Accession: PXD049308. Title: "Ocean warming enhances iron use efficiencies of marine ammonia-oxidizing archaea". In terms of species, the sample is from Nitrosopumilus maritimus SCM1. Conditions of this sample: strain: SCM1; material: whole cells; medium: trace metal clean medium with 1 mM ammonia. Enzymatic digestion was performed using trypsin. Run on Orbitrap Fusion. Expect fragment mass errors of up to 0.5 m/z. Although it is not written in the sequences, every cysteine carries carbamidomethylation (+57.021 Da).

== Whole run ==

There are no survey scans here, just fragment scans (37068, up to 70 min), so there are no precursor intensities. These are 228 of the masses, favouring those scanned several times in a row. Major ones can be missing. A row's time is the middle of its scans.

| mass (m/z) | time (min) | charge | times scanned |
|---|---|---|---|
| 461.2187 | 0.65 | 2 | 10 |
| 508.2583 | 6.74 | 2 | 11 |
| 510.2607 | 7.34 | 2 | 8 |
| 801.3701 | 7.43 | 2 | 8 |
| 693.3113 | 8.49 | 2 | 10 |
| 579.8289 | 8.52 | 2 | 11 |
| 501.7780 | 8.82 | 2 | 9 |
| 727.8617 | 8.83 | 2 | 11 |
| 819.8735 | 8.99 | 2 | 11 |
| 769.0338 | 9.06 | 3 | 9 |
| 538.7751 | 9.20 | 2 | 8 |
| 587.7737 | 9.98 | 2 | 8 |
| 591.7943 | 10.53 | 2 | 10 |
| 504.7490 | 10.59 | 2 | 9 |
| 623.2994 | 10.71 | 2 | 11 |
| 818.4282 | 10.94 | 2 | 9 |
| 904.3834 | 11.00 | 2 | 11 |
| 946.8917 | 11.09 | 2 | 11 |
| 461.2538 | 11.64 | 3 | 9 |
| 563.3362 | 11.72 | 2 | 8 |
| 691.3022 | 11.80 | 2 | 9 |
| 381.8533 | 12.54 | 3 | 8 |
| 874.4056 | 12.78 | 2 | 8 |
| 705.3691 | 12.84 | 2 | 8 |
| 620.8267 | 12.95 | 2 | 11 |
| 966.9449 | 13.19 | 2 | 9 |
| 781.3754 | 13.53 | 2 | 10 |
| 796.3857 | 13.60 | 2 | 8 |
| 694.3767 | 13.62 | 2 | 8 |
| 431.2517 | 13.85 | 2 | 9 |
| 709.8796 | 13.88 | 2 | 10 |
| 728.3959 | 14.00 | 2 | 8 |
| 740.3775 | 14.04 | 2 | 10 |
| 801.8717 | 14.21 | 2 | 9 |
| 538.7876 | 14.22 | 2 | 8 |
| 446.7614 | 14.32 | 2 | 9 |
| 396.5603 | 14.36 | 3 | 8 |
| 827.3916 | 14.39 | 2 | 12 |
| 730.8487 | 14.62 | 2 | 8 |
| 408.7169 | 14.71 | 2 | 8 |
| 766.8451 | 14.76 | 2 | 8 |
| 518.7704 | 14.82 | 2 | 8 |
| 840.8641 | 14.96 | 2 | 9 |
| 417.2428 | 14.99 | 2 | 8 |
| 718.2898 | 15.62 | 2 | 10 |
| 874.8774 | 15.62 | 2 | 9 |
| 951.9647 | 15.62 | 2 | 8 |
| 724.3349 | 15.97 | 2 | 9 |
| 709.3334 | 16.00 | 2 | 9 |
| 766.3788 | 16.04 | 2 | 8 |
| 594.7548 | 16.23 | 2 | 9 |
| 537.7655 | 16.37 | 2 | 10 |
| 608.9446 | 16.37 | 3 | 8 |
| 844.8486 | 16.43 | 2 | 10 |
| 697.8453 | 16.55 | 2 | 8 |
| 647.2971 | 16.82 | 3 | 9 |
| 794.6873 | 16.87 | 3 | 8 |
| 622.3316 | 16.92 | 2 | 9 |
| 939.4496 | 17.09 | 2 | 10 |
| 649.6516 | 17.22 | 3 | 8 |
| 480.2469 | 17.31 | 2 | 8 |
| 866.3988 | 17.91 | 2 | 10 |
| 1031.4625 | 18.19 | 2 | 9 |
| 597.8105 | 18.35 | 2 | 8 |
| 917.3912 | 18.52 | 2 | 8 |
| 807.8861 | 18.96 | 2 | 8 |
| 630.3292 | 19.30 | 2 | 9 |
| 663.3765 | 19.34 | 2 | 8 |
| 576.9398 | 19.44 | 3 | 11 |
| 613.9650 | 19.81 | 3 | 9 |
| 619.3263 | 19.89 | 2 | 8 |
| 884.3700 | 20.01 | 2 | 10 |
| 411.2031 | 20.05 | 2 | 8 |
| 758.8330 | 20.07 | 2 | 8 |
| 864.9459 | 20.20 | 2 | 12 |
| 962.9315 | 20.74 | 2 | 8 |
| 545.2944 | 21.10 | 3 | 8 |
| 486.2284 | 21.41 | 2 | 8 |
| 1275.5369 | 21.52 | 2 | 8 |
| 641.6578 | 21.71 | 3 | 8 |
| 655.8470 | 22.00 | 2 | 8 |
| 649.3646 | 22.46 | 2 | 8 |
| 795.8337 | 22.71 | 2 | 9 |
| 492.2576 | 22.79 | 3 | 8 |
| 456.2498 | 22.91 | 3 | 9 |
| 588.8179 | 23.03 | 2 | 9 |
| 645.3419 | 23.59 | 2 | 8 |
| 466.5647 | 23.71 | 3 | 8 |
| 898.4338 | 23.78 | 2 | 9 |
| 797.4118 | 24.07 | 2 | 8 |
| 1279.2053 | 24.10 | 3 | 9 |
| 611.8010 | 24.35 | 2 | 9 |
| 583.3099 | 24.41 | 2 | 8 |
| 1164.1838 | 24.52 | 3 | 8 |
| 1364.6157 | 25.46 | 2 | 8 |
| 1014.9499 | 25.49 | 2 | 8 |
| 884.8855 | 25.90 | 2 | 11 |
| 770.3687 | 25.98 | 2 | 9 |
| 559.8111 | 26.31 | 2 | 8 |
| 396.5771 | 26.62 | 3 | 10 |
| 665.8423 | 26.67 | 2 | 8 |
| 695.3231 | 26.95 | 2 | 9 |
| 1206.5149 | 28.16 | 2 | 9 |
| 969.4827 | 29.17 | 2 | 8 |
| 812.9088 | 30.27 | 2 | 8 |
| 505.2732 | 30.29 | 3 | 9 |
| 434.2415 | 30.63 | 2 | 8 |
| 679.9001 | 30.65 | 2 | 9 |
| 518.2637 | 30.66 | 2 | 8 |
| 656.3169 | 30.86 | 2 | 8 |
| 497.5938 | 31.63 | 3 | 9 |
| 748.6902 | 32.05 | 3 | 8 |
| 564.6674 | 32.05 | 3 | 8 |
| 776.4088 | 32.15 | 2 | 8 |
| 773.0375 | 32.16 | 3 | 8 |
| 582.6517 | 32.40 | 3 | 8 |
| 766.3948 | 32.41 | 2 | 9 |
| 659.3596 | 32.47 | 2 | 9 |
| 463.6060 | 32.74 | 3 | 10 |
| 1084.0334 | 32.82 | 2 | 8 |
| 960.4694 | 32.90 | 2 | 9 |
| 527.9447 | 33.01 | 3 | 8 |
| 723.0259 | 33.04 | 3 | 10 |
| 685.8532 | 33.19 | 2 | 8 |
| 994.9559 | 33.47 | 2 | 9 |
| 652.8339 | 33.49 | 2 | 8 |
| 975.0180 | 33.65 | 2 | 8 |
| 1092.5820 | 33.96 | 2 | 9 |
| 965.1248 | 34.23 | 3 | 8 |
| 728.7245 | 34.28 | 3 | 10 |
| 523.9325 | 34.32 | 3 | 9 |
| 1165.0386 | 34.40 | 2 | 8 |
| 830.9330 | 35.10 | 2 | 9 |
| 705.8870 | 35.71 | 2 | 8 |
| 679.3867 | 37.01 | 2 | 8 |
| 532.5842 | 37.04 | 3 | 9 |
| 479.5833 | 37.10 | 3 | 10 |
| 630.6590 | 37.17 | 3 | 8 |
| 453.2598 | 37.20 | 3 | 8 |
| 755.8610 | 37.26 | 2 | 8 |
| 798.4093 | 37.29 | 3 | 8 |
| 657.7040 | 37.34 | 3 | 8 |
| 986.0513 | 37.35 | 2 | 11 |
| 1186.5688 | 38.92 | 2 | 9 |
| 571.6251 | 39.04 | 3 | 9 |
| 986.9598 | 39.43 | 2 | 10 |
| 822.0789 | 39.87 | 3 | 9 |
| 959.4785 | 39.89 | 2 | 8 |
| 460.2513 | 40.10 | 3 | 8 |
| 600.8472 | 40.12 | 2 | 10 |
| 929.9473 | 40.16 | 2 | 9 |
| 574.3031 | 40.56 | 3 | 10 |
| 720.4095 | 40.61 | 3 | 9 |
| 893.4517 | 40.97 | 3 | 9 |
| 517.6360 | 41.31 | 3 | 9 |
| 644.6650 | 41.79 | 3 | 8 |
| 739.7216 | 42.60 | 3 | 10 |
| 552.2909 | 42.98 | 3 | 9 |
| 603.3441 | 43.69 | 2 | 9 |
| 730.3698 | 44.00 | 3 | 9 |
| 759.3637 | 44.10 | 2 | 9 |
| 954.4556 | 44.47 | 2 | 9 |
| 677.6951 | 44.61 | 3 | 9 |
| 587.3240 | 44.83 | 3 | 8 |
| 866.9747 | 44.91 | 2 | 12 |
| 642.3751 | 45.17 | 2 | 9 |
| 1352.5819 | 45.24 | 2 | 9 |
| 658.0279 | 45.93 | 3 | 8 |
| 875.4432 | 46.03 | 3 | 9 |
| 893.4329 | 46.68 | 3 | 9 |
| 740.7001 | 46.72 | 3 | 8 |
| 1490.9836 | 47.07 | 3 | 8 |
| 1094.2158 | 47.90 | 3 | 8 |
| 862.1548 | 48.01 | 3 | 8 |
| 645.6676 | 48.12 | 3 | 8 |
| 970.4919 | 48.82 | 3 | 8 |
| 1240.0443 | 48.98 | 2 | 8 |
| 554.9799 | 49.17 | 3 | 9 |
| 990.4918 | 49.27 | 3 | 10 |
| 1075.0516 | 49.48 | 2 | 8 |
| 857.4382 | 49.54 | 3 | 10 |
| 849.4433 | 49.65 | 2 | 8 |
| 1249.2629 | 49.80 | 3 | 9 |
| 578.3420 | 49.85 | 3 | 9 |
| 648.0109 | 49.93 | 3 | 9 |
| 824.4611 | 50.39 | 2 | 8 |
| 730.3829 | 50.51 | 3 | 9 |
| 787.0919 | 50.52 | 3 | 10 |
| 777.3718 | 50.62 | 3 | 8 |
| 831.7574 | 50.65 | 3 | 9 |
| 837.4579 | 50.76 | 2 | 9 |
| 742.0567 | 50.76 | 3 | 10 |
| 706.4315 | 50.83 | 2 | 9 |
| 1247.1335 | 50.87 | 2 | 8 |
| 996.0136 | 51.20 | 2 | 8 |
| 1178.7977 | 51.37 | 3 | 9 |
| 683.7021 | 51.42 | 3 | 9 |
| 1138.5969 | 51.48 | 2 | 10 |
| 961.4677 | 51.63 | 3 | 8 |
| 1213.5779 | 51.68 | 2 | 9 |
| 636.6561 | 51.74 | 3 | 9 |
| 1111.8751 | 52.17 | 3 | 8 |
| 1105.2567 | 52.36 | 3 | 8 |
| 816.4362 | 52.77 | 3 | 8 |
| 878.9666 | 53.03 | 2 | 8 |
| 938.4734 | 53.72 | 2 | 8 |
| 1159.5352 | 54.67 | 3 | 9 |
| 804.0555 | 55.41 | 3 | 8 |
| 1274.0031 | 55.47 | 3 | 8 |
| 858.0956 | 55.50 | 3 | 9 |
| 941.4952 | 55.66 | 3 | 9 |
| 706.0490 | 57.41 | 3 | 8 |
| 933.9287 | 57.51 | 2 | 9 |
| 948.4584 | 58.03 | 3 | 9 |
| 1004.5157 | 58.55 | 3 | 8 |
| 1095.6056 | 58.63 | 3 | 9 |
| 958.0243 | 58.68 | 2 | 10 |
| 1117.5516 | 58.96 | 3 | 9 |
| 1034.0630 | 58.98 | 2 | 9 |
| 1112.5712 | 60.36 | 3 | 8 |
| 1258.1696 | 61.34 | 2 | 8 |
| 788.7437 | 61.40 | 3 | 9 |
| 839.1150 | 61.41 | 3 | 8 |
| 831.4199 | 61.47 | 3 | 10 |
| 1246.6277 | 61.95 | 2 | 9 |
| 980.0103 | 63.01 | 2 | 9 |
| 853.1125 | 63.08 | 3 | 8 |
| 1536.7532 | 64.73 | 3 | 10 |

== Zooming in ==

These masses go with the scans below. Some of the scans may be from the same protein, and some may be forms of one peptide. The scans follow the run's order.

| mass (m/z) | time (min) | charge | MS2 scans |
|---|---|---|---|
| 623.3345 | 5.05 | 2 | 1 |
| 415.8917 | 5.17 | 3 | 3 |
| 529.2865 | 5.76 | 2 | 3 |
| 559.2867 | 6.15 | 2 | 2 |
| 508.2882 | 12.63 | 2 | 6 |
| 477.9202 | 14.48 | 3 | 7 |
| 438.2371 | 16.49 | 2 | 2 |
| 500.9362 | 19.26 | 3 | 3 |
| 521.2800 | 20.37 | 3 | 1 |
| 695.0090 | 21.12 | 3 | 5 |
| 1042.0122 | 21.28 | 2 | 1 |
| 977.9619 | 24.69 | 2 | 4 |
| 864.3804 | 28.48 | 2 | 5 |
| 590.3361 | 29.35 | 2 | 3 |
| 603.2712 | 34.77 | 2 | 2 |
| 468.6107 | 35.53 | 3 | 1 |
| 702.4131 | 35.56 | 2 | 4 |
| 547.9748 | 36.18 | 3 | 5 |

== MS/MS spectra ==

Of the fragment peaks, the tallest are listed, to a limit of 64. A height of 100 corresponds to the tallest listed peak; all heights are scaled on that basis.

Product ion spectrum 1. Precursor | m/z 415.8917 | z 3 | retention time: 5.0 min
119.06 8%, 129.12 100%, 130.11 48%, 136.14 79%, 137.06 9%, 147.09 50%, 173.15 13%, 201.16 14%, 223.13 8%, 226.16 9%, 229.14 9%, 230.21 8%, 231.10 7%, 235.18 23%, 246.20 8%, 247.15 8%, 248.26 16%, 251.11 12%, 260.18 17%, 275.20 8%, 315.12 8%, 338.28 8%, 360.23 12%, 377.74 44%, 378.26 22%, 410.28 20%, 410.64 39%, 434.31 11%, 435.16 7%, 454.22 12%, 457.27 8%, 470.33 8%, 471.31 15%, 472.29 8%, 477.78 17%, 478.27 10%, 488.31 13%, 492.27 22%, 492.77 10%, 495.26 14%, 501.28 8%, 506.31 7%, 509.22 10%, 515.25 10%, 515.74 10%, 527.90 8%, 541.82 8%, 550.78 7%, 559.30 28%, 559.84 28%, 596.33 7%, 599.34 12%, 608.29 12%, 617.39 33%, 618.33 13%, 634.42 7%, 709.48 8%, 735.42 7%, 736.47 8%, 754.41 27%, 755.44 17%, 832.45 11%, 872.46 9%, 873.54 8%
Proposed peptide: KYSIHEQNVK [99%]
Source protein: Peptidyl-prolyl cis-trans isomerase (Nmar_1730, A9A2U9)
Ion assignments: 129.12 -> y1-H2O; 136.14 -> Imm-Y; 147.09 -> y1; 377.74 -> y6 2+; 617.39 -> y5; 559.30 -> y9 2+; 754.41 -> y6; 492.27 -> b4; 477.78 -> y8 2+; 755.44 -> y6 13C; 471.31 -> y4-NH3; 488.31 -> y4; 618.33 -> y5 13C; 360.23 -> y3; 599.34 -> y5-H2O; 434.31 -> y7 2+; 229.14 -> y2-NH3; 470.33 -> y4-H2O; 736.47 -> y6-H2O; 315.12 -> b5 2+; 275.20 -> b2-NH3; 246.20 -> y2

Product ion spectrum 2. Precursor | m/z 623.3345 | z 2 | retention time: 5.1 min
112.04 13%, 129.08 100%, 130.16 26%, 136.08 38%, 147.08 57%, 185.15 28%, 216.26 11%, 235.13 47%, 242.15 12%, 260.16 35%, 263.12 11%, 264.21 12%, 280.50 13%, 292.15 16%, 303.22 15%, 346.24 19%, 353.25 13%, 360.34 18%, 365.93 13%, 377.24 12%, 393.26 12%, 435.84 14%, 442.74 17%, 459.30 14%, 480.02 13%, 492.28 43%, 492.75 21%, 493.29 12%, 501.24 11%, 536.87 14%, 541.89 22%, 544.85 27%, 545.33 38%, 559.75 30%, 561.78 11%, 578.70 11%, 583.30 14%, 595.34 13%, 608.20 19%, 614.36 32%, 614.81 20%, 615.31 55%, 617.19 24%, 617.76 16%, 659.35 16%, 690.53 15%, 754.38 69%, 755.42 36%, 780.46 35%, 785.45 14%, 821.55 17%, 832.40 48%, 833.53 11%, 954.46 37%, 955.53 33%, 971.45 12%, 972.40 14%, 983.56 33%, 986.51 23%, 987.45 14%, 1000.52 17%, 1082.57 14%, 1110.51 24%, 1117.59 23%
Same neutral mass as scan 1, at another charge and at about the same time. The peaks in common include scan 1's b4, y1, y3, y5, y6 and y9 2+.
Proposed peptide: KYSIHEQNVK [99%]
Source protein: Peptidyl-prolyl cis-trans isomerase (Nmar_1730, A9A2U9)
Ion assignments: 129.08 -> y1-H2O; 754.38 -> y6; 147.08 -> y1; 615.31 -> precursor-NH3 2+; 492.28 -> b4; 136.08 -> Imm-Y; 954.46 -> y8; 755.42 -> y6 13C; 614.36 -> precursor-H2O 2+; 559.75 -> y9 2+; 617.19 -> y5; 1117.59 -> y9; 360.34 -> y3; 1000.52 -> b8; 292.15 -> b2; 1082.57 -> b9-NH3; 264.21 -> a2

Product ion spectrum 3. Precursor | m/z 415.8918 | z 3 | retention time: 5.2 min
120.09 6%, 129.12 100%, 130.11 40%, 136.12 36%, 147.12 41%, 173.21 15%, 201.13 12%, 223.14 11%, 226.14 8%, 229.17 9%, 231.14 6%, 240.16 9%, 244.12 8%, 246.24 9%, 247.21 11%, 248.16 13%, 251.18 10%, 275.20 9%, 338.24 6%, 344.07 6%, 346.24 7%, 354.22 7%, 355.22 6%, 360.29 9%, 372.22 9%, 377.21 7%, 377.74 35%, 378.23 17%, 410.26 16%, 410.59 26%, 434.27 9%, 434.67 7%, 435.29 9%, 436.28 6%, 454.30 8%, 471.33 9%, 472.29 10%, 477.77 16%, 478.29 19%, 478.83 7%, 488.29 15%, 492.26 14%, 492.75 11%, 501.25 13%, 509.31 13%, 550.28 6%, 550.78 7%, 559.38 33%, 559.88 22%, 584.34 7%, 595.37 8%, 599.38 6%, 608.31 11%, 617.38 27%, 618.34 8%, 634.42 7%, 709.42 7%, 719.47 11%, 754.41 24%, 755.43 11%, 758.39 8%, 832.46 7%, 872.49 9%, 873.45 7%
Same precursor as scan 1 and at about the same time. Recurring here: that scan's y3, y4, y5, y6, y6 2+, y7 2+, y8 2+ and y9 2+.
Proposed peptide: KYSIHEQNVK [99%]
Source protein: Peptidyl-prolyl cis-trans isomerase (Nmar_1730, A9A2U9)
Ion assignments: 129.12 -> y1-H2O; 147.12 -> y1; 136.12 -> Imm-Y; 377.74 -> y6 2+; 559.38 -> y9 2+; 617.38 -> y5; 754.41 -> y6; 477.77 -> y8 2+; 488.29 -> y4; 492.26 -> b4; 755.43 -> y6 13C; 434.27 -> y7 2+; 275.20 -> b2-NH3; 246.24 -> y2; 229.17 -> y2-NH3; 360.29 -> y3; 758.39 -> b6; 618.34 -> y5 13C; 599.38 -> y5-H2O

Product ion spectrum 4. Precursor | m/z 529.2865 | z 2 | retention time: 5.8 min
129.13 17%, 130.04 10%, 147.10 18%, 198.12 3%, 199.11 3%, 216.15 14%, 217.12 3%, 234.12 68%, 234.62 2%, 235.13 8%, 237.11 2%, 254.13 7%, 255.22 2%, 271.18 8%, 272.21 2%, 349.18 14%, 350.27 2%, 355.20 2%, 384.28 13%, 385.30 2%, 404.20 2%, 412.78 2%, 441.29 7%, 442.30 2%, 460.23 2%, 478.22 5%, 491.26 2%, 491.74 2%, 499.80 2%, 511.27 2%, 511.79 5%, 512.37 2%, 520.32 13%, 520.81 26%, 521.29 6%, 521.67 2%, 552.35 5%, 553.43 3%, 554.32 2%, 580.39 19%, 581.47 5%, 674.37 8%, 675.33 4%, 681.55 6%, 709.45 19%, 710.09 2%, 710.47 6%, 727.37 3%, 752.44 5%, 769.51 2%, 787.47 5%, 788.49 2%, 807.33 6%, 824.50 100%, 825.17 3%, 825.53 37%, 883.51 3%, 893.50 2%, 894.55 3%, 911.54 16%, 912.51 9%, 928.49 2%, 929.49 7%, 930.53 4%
Proposed peptide: NRLPVEDSK [99%]
Source protein: Peptidyl-prolyl cis-trans isomerase (Nmar_1730, A9A2U9)
Ion assignments: 824.50 -> b7; 234.12 -> y2; 709.45 -> b6; 580.39 -> b5; 147.10 -> y1; 129.13 -> y1-H2O; 911.54 -> b8; 349.18 -> y3; 216.15 -> y2-H2O; 520.32 -> precursor-H2O 2+; 384.28 -> b3; 912.51 -> b8 13C; 674.37 -> y6; 271.18 -> b2; 254.13 -> b2-NH3; 478.22 -> y4; 552.35 -> a5; 581.47 -> b5 13C; 787.47 -> y7; 675.33 -> y6 13C; 894.55 -> b8-NH3; 883.51 -> a8; 788.49 -> y7 13C; 460.23 -> y4-H2O; 385.30 -> b3 13C; 350.27 -> y3 13C; 893.50 -> b8-H2O

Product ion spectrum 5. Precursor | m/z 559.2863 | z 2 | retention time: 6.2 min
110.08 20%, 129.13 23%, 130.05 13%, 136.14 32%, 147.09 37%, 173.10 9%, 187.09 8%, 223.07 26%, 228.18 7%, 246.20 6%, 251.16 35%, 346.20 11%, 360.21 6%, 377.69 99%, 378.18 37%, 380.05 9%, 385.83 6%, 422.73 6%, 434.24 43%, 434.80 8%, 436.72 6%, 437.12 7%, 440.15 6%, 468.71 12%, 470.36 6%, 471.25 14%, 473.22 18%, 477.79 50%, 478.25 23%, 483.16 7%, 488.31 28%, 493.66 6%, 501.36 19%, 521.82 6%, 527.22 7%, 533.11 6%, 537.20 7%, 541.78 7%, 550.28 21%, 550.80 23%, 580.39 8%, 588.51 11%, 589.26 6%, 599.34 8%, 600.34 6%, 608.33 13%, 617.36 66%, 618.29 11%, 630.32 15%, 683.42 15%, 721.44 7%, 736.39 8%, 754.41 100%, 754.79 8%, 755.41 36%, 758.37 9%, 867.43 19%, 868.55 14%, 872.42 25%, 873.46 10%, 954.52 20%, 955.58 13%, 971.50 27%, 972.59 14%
Compared with scan 1, this peptide measures about 128.10 Da lighter. The peaks in common include that scan's y2, y3, y4, y5, y6, y6 2+, y7 2+ and y8 2+.
Proposed peptide: YSIHEQNVK [99%]
Source protein: Peptidyl-prolyl cis-trans isomerase (Nmar_1730, A9A2U9)
Ion assignments: 754.41 -> y6; 377.69 -> y6 2+; 617.36 -> y5; 477.79 -> y8 2+; 434.24 -> y7 2+; 147.09 -> y1; 251.16 -> b2; 488.31 -> y4; 971.50 -> b8; 223.07 -> a2; 872.42 -> b7; 129.13 -> y1-H2O; 550.28 -> precursor-H2O 2+; 954.52 -> y8; 110.08 -> Imm-H; 867.43 -> y7; 501.36 -> b4; 630.32 -> b5; 972.59 -> b8 13C; 471.25 -> y4-NH3; 868.55 -> y7 13C; 955.58 -> y8 13C; 346.20 -> b3-H2O; 618.29 -> y5 13C; 873.46 -> b7 13C; 758.37 -> b6; 599.34 -> y5-H2O; 736.39 -> y6-H2O; 228.18 -> y2-H2O; 483.16 -> b4-H2O; 360.21 -> y3; 436.72 -> b7 2+; 246.20 -> y2; 470.36 -> y4-H2O

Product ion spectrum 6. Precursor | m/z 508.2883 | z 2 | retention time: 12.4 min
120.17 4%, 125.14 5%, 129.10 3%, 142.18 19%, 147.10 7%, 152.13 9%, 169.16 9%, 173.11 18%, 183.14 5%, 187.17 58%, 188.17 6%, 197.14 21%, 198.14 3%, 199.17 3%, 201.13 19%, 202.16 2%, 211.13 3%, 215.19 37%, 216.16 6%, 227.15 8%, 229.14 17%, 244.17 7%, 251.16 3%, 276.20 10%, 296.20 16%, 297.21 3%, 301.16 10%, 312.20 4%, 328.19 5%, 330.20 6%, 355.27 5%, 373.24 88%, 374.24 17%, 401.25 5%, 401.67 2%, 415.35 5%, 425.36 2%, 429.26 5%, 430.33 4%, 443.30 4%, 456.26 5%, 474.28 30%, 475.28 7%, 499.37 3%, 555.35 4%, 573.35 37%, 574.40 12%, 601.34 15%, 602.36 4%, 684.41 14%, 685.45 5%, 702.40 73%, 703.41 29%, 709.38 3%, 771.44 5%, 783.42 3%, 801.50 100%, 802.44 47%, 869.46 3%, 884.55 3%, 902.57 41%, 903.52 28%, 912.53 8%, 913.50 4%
Proposed peptide: LTVEVTPEK [99%]
Source protein: Peptidyl-prolyl cis-trans isomerase (Nmar_1730, A9A2U9)
Ion assignments: 801.50 -> y7; 373.24 -> y3; 702.40 -> y6; 187.17 -> a2; 802.44 -> y7 13C; 902.57 -> y8; 573.35 -> y5; 215.19 -> b2; 474.28 -> y4; 703.41 -> y6 13C; 903.52 -> y8 13C; 197.14 -> b2-H2O; 374.24 -> y3 13C; 296.20 -> b3-H2O; 684.41 -> y6-H2O; 574.40 -> y5 13C; 276.20 -> y2; 475.28 -> y4 13C; 147.10 -> y1; 401.25 -> y7 2+; 355.27 -> y3-H2O; 456.26 -> y4-H2O; 443.30 -> b4; 555.35 -> y5-H2O; 869.46 -> b8; 499.37 -> precursor-H2O 2+; 884.55 -> y8-H2O; 129.10 -> y1-H2O; 783.42 -> y7-H2O; 425.36 -> b4-H2O

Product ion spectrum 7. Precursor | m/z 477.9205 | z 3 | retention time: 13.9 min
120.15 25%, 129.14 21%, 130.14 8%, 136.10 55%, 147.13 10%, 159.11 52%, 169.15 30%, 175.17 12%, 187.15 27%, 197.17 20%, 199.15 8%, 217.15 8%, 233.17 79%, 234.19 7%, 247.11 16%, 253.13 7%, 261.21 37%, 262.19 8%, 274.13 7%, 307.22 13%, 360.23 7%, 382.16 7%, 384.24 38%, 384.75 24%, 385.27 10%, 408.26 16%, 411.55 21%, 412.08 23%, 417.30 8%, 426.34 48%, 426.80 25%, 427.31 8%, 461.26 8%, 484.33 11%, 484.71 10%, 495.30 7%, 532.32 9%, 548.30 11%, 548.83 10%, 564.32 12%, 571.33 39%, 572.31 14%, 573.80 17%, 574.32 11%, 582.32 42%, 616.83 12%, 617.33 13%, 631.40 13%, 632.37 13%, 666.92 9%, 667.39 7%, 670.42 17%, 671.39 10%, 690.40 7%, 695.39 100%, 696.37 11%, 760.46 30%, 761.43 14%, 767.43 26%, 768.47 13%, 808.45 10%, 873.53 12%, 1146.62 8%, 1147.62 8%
Proposed peptide: VSVGDTIEVDNKR [99%]
Source protein: Peptidyl-prolyl cis-trans isomerase (Nmar_1730, A9A2U9)
Ion assignments: 159.11 -> a2; 760.46 -> y6; 169.15 -> b2-H2O; 187.15 -> b2; 573.80 -> y10 2+; 761.43 -> y6 13C; 631.40 -> y5; 175.17 -> y1; 873.53 -> y7; 532.32 -> y4; 666.92 -> y12 2+; 1146.62 -> y10; 417.30 -> y3

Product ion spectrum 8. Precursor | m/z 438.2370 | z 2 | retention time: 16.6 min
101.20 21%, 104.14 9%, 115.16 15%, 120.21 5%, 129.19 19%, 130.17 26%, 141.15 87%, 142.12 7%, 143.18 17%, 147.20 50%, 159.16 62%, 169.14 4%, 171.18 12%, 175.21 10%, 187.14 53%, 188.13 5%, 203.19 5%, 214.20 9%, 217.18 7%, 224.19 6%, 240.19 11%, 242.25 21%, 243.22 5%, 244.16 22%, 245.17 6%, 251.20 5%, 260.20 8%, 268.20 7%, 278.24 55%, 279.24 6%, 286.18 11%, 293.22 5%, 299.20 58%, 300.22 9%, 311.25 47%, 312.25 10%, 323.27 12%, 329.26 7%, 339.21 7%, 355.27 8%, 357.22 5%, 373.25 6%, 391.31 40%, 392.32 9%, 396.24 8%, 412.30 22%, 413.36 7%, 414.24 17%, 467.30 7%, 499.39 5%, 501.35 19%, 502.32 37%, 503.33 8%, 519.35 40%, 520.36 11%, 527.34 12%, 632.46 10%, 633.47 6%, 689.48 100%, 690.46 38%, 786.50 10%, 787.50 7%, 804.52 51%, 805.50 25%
Proposed peptide: ADGLQIMK [99%]
Source protein: Peptidyl-prolyl cis-trans isomerase (Nmar_1730, A9A2U9)
Ion assignments: 689.48 -> y6; 159.16 -> a2; 278.24 -> y2; 187.14 -> b2; 804.52 -> y7; 147.20 -> y1; 391.31 -> y3; 519.35 -> y4; 690.46 -> y6 13C; 130.17 -> y1-NH3; 805.50 -> y7 13C; 244.16 -> b3; 501.35 -> y4-H2O; 129.19 -> y1-H2O; 520.36 -> y4 13C; 786.50 -> y7-H2O; 632.46 -> y5; 104.14 -> Imm-M; 392.32 -> y3 13C; 329.26 -> a4; 339.21 -> b4-H2O; 467.30 -> b5-H2O; 373.25 -> y3-H2O; 357.22 -> b4; 169.14 -> b2-H2O

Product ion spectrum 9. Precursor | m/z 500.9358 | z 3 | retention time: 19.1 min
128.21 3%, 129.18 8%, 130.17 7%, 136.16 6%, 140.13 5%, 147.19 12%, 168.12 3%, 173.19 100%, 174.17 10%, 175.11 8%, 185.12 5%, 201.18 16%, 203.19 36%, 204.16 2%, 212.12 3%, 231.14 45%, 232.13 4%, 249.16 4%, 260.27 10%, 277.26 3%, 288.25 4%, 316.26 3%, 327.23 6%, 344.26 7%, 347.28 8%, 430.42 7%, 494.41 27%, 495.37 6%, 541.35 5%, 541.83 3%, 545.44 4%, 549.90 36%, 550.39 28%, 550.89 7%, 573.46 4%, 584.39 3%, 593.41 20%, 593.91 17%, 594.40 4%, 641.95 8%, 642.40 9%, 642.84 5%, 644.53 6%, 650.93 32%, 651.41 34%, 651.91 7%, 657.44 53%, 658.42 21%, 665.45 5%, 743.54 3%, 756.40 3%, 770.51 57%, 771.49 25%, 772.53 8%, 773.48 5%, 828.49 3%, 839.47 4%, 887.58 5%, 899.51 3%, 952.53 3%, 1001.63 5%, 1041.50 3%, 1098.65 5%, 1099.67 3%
Proposed peptide: SLDSPNDKVDGILK [99%]
Source protein: Peptidyl-prolyl cis-trans isomerase (Nmar_1730, A9A2U9)
Ion assignments: 173.19 -> a2; 549.90 -> y10 2+; 650.93 -> y12 2+; 593.41 -> y11 2+; 201.18 -> b2; 147.19 -> y1; 260.27 -> y2; 129.18 -> y1-H2O; 430.42 -> y4; 644.53 -> y6; 887.58 -> y8; 1001.63 -> y9; 1098.65 -> y10; 545.44 -> y5; 839.47 -> b8-H2O; 288.25 -> a3; 316.26 -> b3; 1099.67 -> y10 13C

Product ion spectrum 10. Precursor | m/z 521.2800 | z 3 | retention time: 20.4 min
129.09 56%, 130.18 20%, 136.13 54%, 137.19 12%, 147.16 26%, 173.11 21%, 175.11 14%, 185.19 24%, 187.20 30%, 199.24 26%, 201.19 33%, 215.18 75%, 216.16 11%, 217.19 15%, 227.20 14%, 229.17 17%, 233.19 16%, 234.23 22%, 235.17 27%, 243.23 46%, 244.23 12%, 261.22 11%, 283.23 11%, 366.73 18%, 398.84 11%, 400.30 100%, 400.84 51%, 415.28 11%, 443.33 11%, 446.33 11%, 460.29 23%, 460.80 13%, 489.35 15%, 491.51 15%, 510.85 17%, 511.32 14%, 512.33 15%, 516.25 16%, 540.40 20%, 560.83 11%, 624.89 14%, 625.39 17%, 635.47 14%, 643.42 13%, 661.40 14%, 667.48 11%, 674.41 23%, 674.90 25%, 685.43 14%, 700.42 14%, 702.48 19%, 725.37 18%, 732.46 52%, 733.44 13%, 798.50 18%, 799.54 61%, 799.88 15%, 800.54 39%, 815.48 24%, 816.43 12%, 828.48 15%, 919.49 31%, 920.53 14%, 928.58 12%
Against scan 6, the neutral mass is about 546.26 Da heavier. Shared peaks include that scan's b2 and b4. Shifted by that mass, divided by the ion's charge: scan 6's y3 to 919.49 (y8 here), y7 2+ to 674.41 (y12 2+ here).
Proposed peptide: LTVEVTPEKGFGER [99%]
Source protein: Peptidyl-prolyl cis-trans isomerase (Nmar_1730, A9A2U9)
Ion assignments: 215.18 -> b2; 919.49 -> y8; 187.20 -> a2; 674.41 -> y12 2+; 460.29 -> y8 2+; 510.85 -> y9 2+; 175.11 -> y1; 624.89 -> y11 2+; 920.53 -> y8 13C; 643.42 -> b6; 443.33 -> b4

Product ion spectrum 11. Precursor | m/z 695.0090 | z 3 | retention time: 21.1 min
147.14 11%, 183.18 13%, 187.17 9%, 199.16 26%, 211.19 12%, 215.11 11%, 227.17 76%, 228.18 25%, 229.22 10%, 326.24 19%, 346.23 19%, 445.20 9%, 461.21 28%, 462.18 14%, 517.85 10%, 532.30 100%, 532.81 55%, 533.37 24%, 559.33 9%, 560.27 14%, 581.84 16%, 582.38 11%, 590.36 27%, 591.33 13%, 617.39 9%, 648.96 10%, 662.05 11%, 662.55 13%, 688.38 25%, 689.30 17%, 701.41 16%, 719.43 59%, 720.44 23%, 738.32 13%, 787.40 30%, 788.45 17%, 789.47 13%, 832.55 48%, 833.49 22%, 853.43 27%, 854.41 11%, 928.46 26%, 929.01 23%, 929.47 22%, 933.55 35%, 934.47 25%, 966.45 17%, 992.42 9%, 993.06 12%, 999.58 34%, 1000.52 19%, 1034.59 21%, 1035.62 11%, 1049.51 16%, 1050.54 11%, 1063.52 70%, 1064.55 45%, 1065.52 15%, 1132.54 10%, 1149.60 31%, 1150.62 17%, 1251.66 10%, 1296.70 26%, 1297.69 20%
Proposed peptide: VKDSEEVFDTTLEEDAKK [99%]
Source protein: Peptidyl-prolyl cis-trans isomerase (Nmar_1730, A9A2U9)
Ion assignments: 719.43 -> y6; 832.55 -> y7; 933.55 -> y8; 1149.60 -> y10; 787.40 -> b7; 461.21 -> y4; 590.36 -> y5; 928.46 -> y16 2+; 1296.70 -> y11; 688.38 -> b6; 720.44 -> y6 13C; 833.49 -> y7 13C; 1034.59 -> y9; 1297.69 -> y11 13C; 326.24 -> b3-NH3; 346.23 -> y3; 788.45 -> b7 13C; 1049.51 -> b9; 701.41 -> y6-H2O; 591.33 -> y5 13C; 211.19 -> b2-NH3; 1050.54 -> b9 13C; 147.14 -> y1; 1035.62 -> y9 13C; 517.85 -> y9 2+; 648.96 -> y11 2+; 1251.66 -> b11; 1132.54 -> b10-H2O or y10-NH3; 992.42 -> y17 2+; 617.39 -> b11-H2O 2+; 559.33 -> b5

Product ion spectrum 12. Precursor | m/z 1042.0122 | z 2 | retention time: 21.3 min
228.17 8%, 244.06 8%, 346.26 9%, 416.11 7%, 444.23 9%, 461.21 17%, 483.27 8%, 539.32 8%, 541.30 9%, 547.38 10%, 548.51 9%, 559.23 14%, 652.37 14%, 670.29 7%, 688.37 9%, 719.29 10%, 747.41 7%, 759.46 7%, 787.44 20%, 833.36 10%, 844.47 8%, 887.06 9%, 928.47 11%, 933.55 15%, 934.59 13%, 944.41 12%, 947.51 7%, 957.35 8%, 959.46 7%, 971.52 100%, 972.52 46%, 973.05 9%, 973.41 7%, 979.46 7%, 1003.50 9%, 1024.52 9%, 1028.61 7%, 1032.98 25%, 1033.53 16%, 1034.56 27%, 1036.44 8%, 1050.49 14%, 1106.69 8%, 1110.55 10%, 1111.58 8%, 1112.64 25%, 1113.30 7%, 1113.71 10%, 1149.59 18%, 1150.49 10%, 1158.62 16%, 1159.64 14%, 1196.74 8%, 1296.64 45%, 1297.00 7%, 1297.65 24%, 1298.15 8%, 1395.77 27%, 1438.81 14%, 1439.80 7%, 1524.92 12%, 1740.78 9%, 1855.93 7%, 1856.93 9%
The same neutral mass as scan 11, in a different charge state and at about the same time. Recurring here: scan 11's y3, y4, y6, y8, y9, y10, y11 and y16 2+.
Proposed peptide: VKDSEEVFDTTLEEDAKK [99%]
Source protein: Peptidyl-prolyl cis-trans isomerase (Nmar_1730, A9A2U9)
Ion assignments: 1296.64 -> y11; 1395.77 -> y12; 1034.56 -> y9; 1032.98 -> precursor-H2O 2+; 787.44 -> b7; 1149.59 -> y10; 461.21 -> y4; 933.55 -> y8; 559.23 -> b5; 1524.92 -> y13; 928.47 -> y16 2+; 719.29 -> y6; 444.23 -> y4-NH3; 688.37 -> b6; 346.26 -> y3; 541.30 -> b5-H2O; 1740.78 -> y15; 1856.93 -> y16 13C; 228.17 -> b2; 759.46 -> a7; 747.41 -> b13 2+; 1855.93 -> y16; 670.29 -> b6-H2O

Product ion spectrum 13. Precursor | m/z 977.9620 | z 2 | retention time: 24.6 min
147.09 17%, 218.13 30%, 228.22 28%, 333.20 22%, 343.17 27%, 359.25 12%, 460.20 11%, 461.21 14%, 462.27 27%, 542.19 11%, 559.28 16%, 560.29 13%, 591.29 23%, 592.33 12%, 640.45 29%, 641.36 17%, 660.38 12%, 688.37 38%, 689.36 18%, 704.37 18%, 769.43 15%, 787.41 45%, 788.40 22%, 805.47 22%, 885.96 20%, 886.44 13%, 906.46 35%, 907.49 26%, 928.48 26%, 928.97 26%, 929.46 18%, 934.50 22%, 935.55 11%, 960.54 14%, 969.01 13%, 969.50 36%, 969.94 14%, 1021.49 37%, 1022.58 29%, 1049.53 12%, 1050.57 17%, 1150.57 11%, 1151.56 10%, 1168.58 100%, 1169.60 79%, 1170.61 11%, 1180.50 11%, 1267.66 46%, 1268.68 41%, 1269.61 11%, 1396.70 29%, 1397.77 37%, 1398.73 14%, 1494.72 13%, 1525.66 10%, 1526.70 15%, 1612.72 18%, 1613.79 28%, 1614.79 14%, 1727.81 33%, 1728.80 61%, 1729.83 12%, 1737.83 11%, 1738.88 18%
Relative to scan 11, this peptide measures about 128.10 Da lighter. Recurring here: that scan's b5, b6, b7, b9 and y1. Moved by the same mass: scan 11's y3 to 218.13 (y2 here), y4 to 333.20 (y3 here), y5 to 462.27 (y4 here), y6 to 591.29 (y5 here), y7 to 704.37 (y6 here).
Proposed peptide: VKDSEEVFDTTLEEDAK [99%]
Source protein: Peptidyl-prolyl cis-trans isomerase (Nmar_1730, A9A2U9)
Ion assignments: 1168.58 -> y10; 1169.60 -> y10 13C; 1267.66 -> y11; 787.41 -> b7; 1268.68 -> y11 13C; 688.37 -> b6; 1021.49 -> y9; 906.46 -> y8; 1727.81 -> y15; 218.13 -> y2; 1396.70 -> y12; 1022.58 -> y9 13C; 228.22 -> b2; 462.27 -> y4; 343.17 -> b3; 928.48 -> y16 2+; 907.49 -> y8 13C; 591.29 -> y5; 805.47 -> y7; 934.50 -> b8; 333.20 -> y3; 704.37 -> y6; 689.36 -> b6 13C; 1612.72 -> y14; 147.09 -> y1; 559.28 -> b5; 769.43 -> b7-H2O; 969.01 -> precursor-H2O 2+; 1049.53 -> b9; 660.38 -> a6; 542.19 -> b5-NH3; 1150.57 -> b10; 935.55 -> b8 13C; 1737.83 -> b15; 1525.66 -> y13

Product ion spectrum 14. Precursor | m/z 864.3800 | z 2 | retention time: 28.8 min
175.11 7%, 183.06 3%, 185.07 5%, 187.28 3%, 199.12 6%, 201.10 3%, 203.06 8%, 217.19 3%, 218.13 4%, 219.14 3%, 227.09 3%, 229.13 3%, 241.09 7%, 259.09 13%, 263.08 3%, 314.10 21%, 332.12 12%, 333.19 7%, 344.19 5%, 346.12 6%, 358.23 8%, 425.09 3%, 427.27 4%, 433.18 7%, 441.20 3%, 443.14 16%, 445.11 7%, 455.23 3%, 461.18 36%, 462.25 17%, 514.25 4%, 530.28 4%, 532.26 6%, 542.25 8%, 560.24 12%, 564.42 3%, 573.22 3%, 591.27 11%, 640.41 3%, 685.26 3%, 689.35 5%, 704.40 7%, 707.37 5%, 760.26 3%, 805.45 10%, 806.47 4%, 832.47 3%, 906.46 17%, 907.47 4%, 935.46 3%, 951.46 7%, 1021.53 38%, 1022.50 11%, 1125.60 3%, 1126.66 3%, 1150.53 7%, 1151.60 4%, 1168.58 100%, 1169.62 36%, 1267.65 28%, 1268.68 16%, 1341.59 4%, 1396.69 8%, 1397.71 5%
Against scan 13, the neutral mass is about 227.16 Da lighter. The peaks in common include scan 13's y5, y6, y7, y8, y9, y10, y11 and y12. Moved by the same mass: that scan's b5 to 332.12 (b3 here), b6 to 461.18 (b4 here), b7 to 560.24 (b5 here), b8 to 707.37 (b6 here).
Proposed peptide: DSEEVFDTTLEEDAK [99%]
Source protein: Peptidyl-prolyl cis-trans isomerase (Nmar_1730, A9A2U9)
Ion assignments: 1168.58 -> y10; 1021.53 -> y9; 461.18 -> b4; 1169.62 -> y10 13C; 1267.65 -> y11; 314.10 -> b3-H2O; 462.25 -> y4; 906.46 -> y8; 1268.68 -> y11 13C; 443.14 -> b4-H2O; 332.12 -> b3; 560.24 -> b5; 591.27 -> y5; 1022.50 -> y9 13C; 805.45 -> y7; 1396.69 -> y12; 542.25 -> b5-H2O; 203.06 -> b2; 704.40 -> y6; 433.18 -> a4; 1150.53 -> y10-H2O; 333.19 -> y3; 175.11 -> a2; 532.26 -> a5; 185.07 -> b2-H2O; 1397.71 -> y12 13C; 707.37 -> b6; 689.35 -> b6-H2O; 218.13 -> y2; 806.47 -> y7 13C; 907.47 -> y8 13C; 573.22 -> y5-H2O; 201.10 -> y2-NH3

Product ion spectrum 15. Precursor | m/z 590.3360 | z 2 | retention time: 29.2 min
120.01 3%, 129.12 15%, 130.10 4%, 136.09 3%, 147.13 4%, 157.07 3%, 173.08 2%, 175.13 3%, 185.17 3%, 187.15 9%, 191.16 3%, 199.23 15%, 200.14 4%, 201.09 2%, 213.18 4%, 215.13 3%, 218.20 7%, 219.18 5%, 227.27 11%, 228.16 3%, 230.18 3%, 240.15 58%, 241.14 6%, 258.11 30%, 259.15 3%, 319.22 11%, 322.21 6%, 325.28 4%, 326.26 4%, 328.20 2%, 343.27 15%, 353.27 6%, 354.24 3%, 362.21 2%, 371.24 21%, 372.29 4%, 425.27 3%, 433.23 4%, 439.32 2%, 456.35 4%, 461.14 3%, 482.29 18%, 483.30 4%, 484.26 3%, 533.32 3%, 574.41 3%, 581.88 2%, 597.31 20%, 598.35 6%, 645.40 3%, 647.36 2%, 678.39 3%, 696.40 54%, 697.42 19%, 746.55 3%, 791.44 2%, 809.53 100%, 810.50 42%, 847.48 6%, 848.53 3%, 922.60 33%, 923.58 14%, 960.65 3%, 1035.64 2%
Proposed peptide: GSLILVDYTAK [99%]
Source protein: Peptidyl-prolyl cis-trans isomerase (Nmar_1730, A9A2U9)
Ion assignments: 809.53 -> y7; 240.15 -> b3-H2O; 696.40 -> y6; 810.50 -> y7 13C; 922.60 -> y8; 258.11 -> b3; 371.24 -> b4; 597.31 -> y5; 697.42 -> y6 13C; 482.29 -> y4; 129.12 -> y1-H2O; 343.27 -> a4; 923.58 -> y8 13C; 319.22 -> y3; 218.20 -> y2; 353.27 -> b4-H2O; 598.35 -> y5 13C; 456.35 -> a5; 147.13 -> y1; 372.29 -> b4 13C; 483.30 -> y4 13C; 678.39 -> y6-H2O; 136.09 -> Imm-Y; 230.18 -> a3; 791.44 -> y7-H2O; 1035.64 -> y9

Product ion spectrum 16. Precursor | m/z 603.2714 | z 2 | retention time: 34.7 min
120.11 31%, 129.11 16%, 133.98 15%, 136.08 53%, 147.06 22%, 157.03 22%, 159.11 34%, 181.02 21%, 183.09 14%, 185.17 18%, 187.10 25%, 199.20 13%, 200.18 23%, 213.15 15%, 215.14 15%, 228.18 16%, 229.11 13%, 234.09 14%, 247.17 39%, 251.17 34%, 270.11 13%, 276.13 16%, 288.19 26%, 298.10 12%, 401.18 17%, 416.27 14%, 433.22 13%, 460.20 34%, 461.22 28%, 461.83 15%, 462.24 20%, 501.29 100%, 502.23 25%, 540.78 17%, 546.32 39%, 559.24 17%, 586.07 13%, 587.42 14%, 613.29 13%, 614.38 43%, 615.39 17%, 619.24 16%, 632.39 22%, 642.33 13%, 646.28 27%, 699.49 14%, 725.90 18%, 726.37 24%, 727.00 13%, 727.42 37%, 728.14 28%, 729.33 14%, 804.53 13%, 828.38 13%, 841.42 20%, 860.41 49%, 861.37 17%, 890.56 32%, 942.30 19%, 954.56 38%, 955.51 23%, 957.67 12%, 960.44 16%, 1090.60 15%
Proposed peptide: LTWNDDDVLD [99%]
Source protein: Uncharacterized protein (Nmar_0750, A9A4F7)
Ion assignments: 860.41 -> b7; 247.17 -> y2; 727.42 -> b6-H2O; 159.11 -> Imm-W; 187.10 -> a2; 401.18 -> b3; 861.37 -> b7 13C; 133.98 -> y1; 215.14 -> b2; 613.29 -> b5-NH3

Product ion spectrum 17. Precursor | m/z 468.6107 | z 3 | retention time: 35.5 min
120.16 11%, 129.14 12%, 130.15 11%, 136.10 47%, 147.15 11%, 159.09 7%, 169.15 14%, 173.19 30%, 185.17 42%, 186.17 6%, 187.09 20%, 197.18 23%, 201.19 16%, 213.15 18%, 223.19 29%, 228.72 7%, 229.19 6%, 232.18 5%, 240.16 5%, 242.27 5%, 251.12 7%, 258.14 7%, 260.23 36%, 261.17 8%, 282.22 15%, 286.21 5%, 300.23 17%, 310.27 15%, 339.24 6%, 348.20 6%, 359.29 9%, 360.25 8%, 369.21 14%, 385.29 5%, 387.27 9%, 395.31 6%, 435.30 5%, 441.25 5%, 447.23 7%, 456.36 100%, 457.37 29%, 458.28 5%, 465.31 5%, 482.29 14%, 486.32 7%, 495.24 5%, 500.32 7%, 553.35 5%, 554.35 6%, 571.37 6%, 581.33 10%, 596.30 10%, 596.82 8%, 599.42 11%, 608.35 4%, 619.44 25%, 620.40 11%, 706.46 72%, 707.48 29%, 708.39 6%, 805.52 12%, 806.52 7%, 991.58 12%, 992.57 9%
Proposed peptide: LVSIGEVSYPVLK [99%]
Source protein: Peptidyl-prolyl cis-trans isomerase (Nmar_1730, A9A2U9)
Ion assignments: 456.36 -> y4; 706.46 -> y6; 136.10 -> Imm-Y; 185.17 -> a2; 260.23 -> y2; 457.37 -> y4 13C; 707.48 -> y6 13C; 619.44 -> y5; 213.15 -> b2; 300.23 -> b3; 310.27 -> y5 2+; 282.22 -> b3-H2O; 805.52 -> y7; 991.58 -> y9; 129.14 -> y1-H2O; 599.42 -> b6; 147.15 -> y1; 620.40 -> y5 13C; 581.33 -> b6-H2O; 596.30 -> y11 2+; 992.57 -> y9 13C; 359.29 -> y3; 228.72 -> y4 2+; 806.52 -> y7 13C; 395.31 -> b4-H2O; 242.27 -> y2-H2O

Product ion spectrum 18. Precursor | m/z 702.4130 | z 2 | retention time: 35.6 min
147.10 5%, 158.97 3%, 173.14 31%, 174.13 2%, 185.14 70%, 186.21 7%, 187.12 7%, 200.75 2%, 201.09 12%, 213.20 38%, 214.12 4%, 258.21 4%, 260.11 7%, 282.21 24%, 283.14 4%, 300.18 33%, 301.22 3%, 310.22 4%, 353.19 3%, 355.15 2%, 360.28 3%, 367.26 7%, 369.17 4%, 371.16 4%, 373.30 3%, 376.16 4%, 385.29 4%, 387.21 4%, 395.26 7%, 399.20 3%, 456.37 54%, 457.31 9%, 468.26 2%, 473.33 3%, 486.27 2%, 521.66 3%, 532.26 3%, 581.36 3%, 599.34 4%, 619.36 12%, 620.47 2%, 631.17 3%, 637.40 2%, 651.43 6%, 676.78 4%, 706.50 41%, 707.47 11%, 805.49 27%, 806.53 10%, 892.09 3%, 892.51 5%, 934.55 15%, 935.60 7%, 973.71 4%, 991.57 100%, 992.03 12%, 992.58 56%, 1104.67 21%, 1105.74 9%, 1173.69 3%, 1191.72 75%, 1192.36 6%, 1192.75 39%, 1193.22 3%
Same neutral mass as scan 17, in a different charge state and at about the same time. The peaks in common include that scan's b6, y1, y2, y4, y5, y6, y7 and y9.
Proposed peptide: LVSIGEVSYPVLK [99%]
Source protein: Peptidyl-prolyl cis-trans isomerase (Nmar_1730, A9A2U9)
Ion assignments: 991.57 -> y9; 1191.72 -> y11; 185.14 -> a2; 456.37 -> y4; 706.50 -> y6; 213.20 -> b2; 300.18 -> b3; 805.49 -> y7; 282.21 -> b3-H2O; 1104.67 -> y10; 934.55 -> y8; 619.36 -> y5; 707.47 -> y6 13C; 806.53 -> y7 13C; 457.31 -> y4 13C; 1105.74 -> y10 13C; 260.11 -> y2; 395.26 -> b4-H2O; 935.60 -> y8 13C; 147.10 -> y1; 385.29 -> a4; 599.34 -> b6; 1173.69 -> y11-H2O; 581.36 -> b6-H2O; 620.47 -> y5 13C

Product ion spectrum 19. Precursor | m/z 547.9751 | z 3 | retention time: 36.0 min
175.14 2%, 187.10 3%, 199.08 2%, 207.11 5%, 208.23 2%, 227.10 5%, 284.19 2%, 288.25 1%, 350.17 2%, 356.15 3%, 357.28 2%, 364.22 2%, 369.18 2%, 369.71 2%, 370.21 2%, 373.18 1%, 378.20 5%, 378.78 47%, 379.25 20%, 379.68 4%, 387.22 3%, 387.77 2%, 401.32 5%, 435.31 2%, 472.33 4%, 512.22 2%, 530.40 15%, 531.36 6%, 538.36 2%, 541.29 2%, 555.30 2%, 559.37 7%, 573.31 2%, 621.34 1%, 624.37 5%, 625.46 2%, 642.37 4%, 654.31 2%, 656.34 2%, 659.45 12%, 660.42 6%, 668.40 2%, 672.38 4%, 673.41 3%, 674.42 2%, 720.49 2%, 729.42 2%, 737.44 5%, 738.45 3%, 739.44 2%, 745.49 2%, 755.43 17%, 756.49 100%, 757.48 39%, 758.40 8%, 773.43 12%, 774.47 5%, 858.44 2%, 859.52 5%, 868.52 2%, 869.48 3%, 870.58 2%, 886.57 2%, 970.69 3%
Proposed peptide: DKEVSITIPEEILR [99%]
Source protein: Peptidyl-prolyl cis-trans isomerase (Nmar_1730, A9A2U9)
Ion assignments: 756.49 -> y6; 757.48 -> y6 13C; 530.40 -> y4; 659.45 -> y5; 773.43 -> b7; 559.37 -> b5; 660.42 -> y5 13C; 401.32 -> y3; 774.47 -> b7 13C; 672.38 -> b6; 642.37 -> y5-NH3; 472.33 -> b4; 970.69 -> y8; 387.22 -> b7 2+; 886.57 -> b8; 541.29 -> b5-H2O; 175.14 -> y1; 868.52 -> b8-H2O

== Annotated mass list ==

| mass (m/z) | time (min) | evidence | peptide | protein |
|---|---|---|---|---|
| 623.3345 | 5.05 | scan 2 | KYSIHEQNVK | Peptidyl-prolyl cis-trans isomerase (A9A2U9) |
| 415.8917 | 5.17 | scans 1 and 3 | KYSIHEQNVK | Peptidyl-prolyl cis-trans isomerase (A9A2U9) |
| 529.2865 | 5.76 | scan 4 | NRLPVEDSK | Peptidyl-prolyl cis-trans isomerase (A9A2U9) |
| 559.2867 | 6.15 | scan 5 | YSIHEQNVK | Peptidyl-prolyl cis-trans isomerase (A9A2U9) |
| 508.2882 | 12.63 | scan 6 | LTVEVTPEK | Peptidyl-prolyl cis-trans isomerase (A9A2U9) |
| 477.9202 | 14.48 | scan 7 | VSVGDTIEVDNKR | Peptidyl-prolyl cis-trans isomerase (A9A2U9) |
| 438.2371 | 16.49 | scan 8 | ADGLQIMK | Peptidyl-prolyl cis-trans isomerase (A9A2U9) |
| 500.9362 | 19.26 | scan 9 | SLDSPNDKVDGILK | Peptidyl-prolyl cis-trans isomerase (A9A2U9) |
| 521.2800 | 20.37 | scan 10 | LTVEVTPEKGFGER | Peptidyl-prolyl cis-trans isomerase (A9A2U9) |
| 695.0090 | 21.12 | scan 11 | VKDSEEVFDTTLEEDAKK | Peptidyl-prolyl cis-trans isomerase (A9A2U9) |
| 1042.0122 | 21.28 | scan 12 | VKDSEEVFDTTLEEDAKK | Peptidyl-prolyl cis-trans isomerase (A9A2U9) |
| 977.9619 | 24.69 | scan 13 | VKDSEEVFDTTLEEDAK | Peptidyl-prolyl cis-trans isomerase (A9A2U9) |
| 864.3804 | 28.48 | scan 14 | DSEEVFDTTLEEDAK | Peptidyl-prolyl cis-trans isomerase (A9A2U9) |
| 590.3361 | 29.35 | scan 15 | GSLILVDYTAK | Peptidyl-prolyl cis-trans isomerase (A9A2U9) |
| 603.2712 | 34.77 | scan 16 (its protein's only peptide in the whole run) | LTWNDDDVLD | Uncharacterized protein (A9A4F7) (rests on one peptide) |
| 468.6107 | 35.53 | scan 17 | LVSIGEVSYPVLK | Peptidyl-prolyl cis-trans isomerase (A9A2U9) |
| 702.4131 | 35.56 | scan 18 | LVSIGEVSYPVLK | Peptidyl-prolyl cis-trans isomerase (A9A2U9) |
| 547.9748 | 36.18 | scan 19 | DKEVSITIPEEILR | Peptidyl-prolyl cis-trans isomerase (A9A2U9) |

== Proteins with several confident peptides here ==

- Scans 1, 2, 3, 4, 5, 6, 7, 8, 9, 10, 11, 12, 13, 14, 15, 17, 18 and 19: 14 peptides of Peptidyl-prolyl cis-trans isomerase (Nmar_1730, A9A2U9). These scans cover residues 6-43, 48-60, 75-88, 108-120, 153-175 and 182-203 of its 248 residues.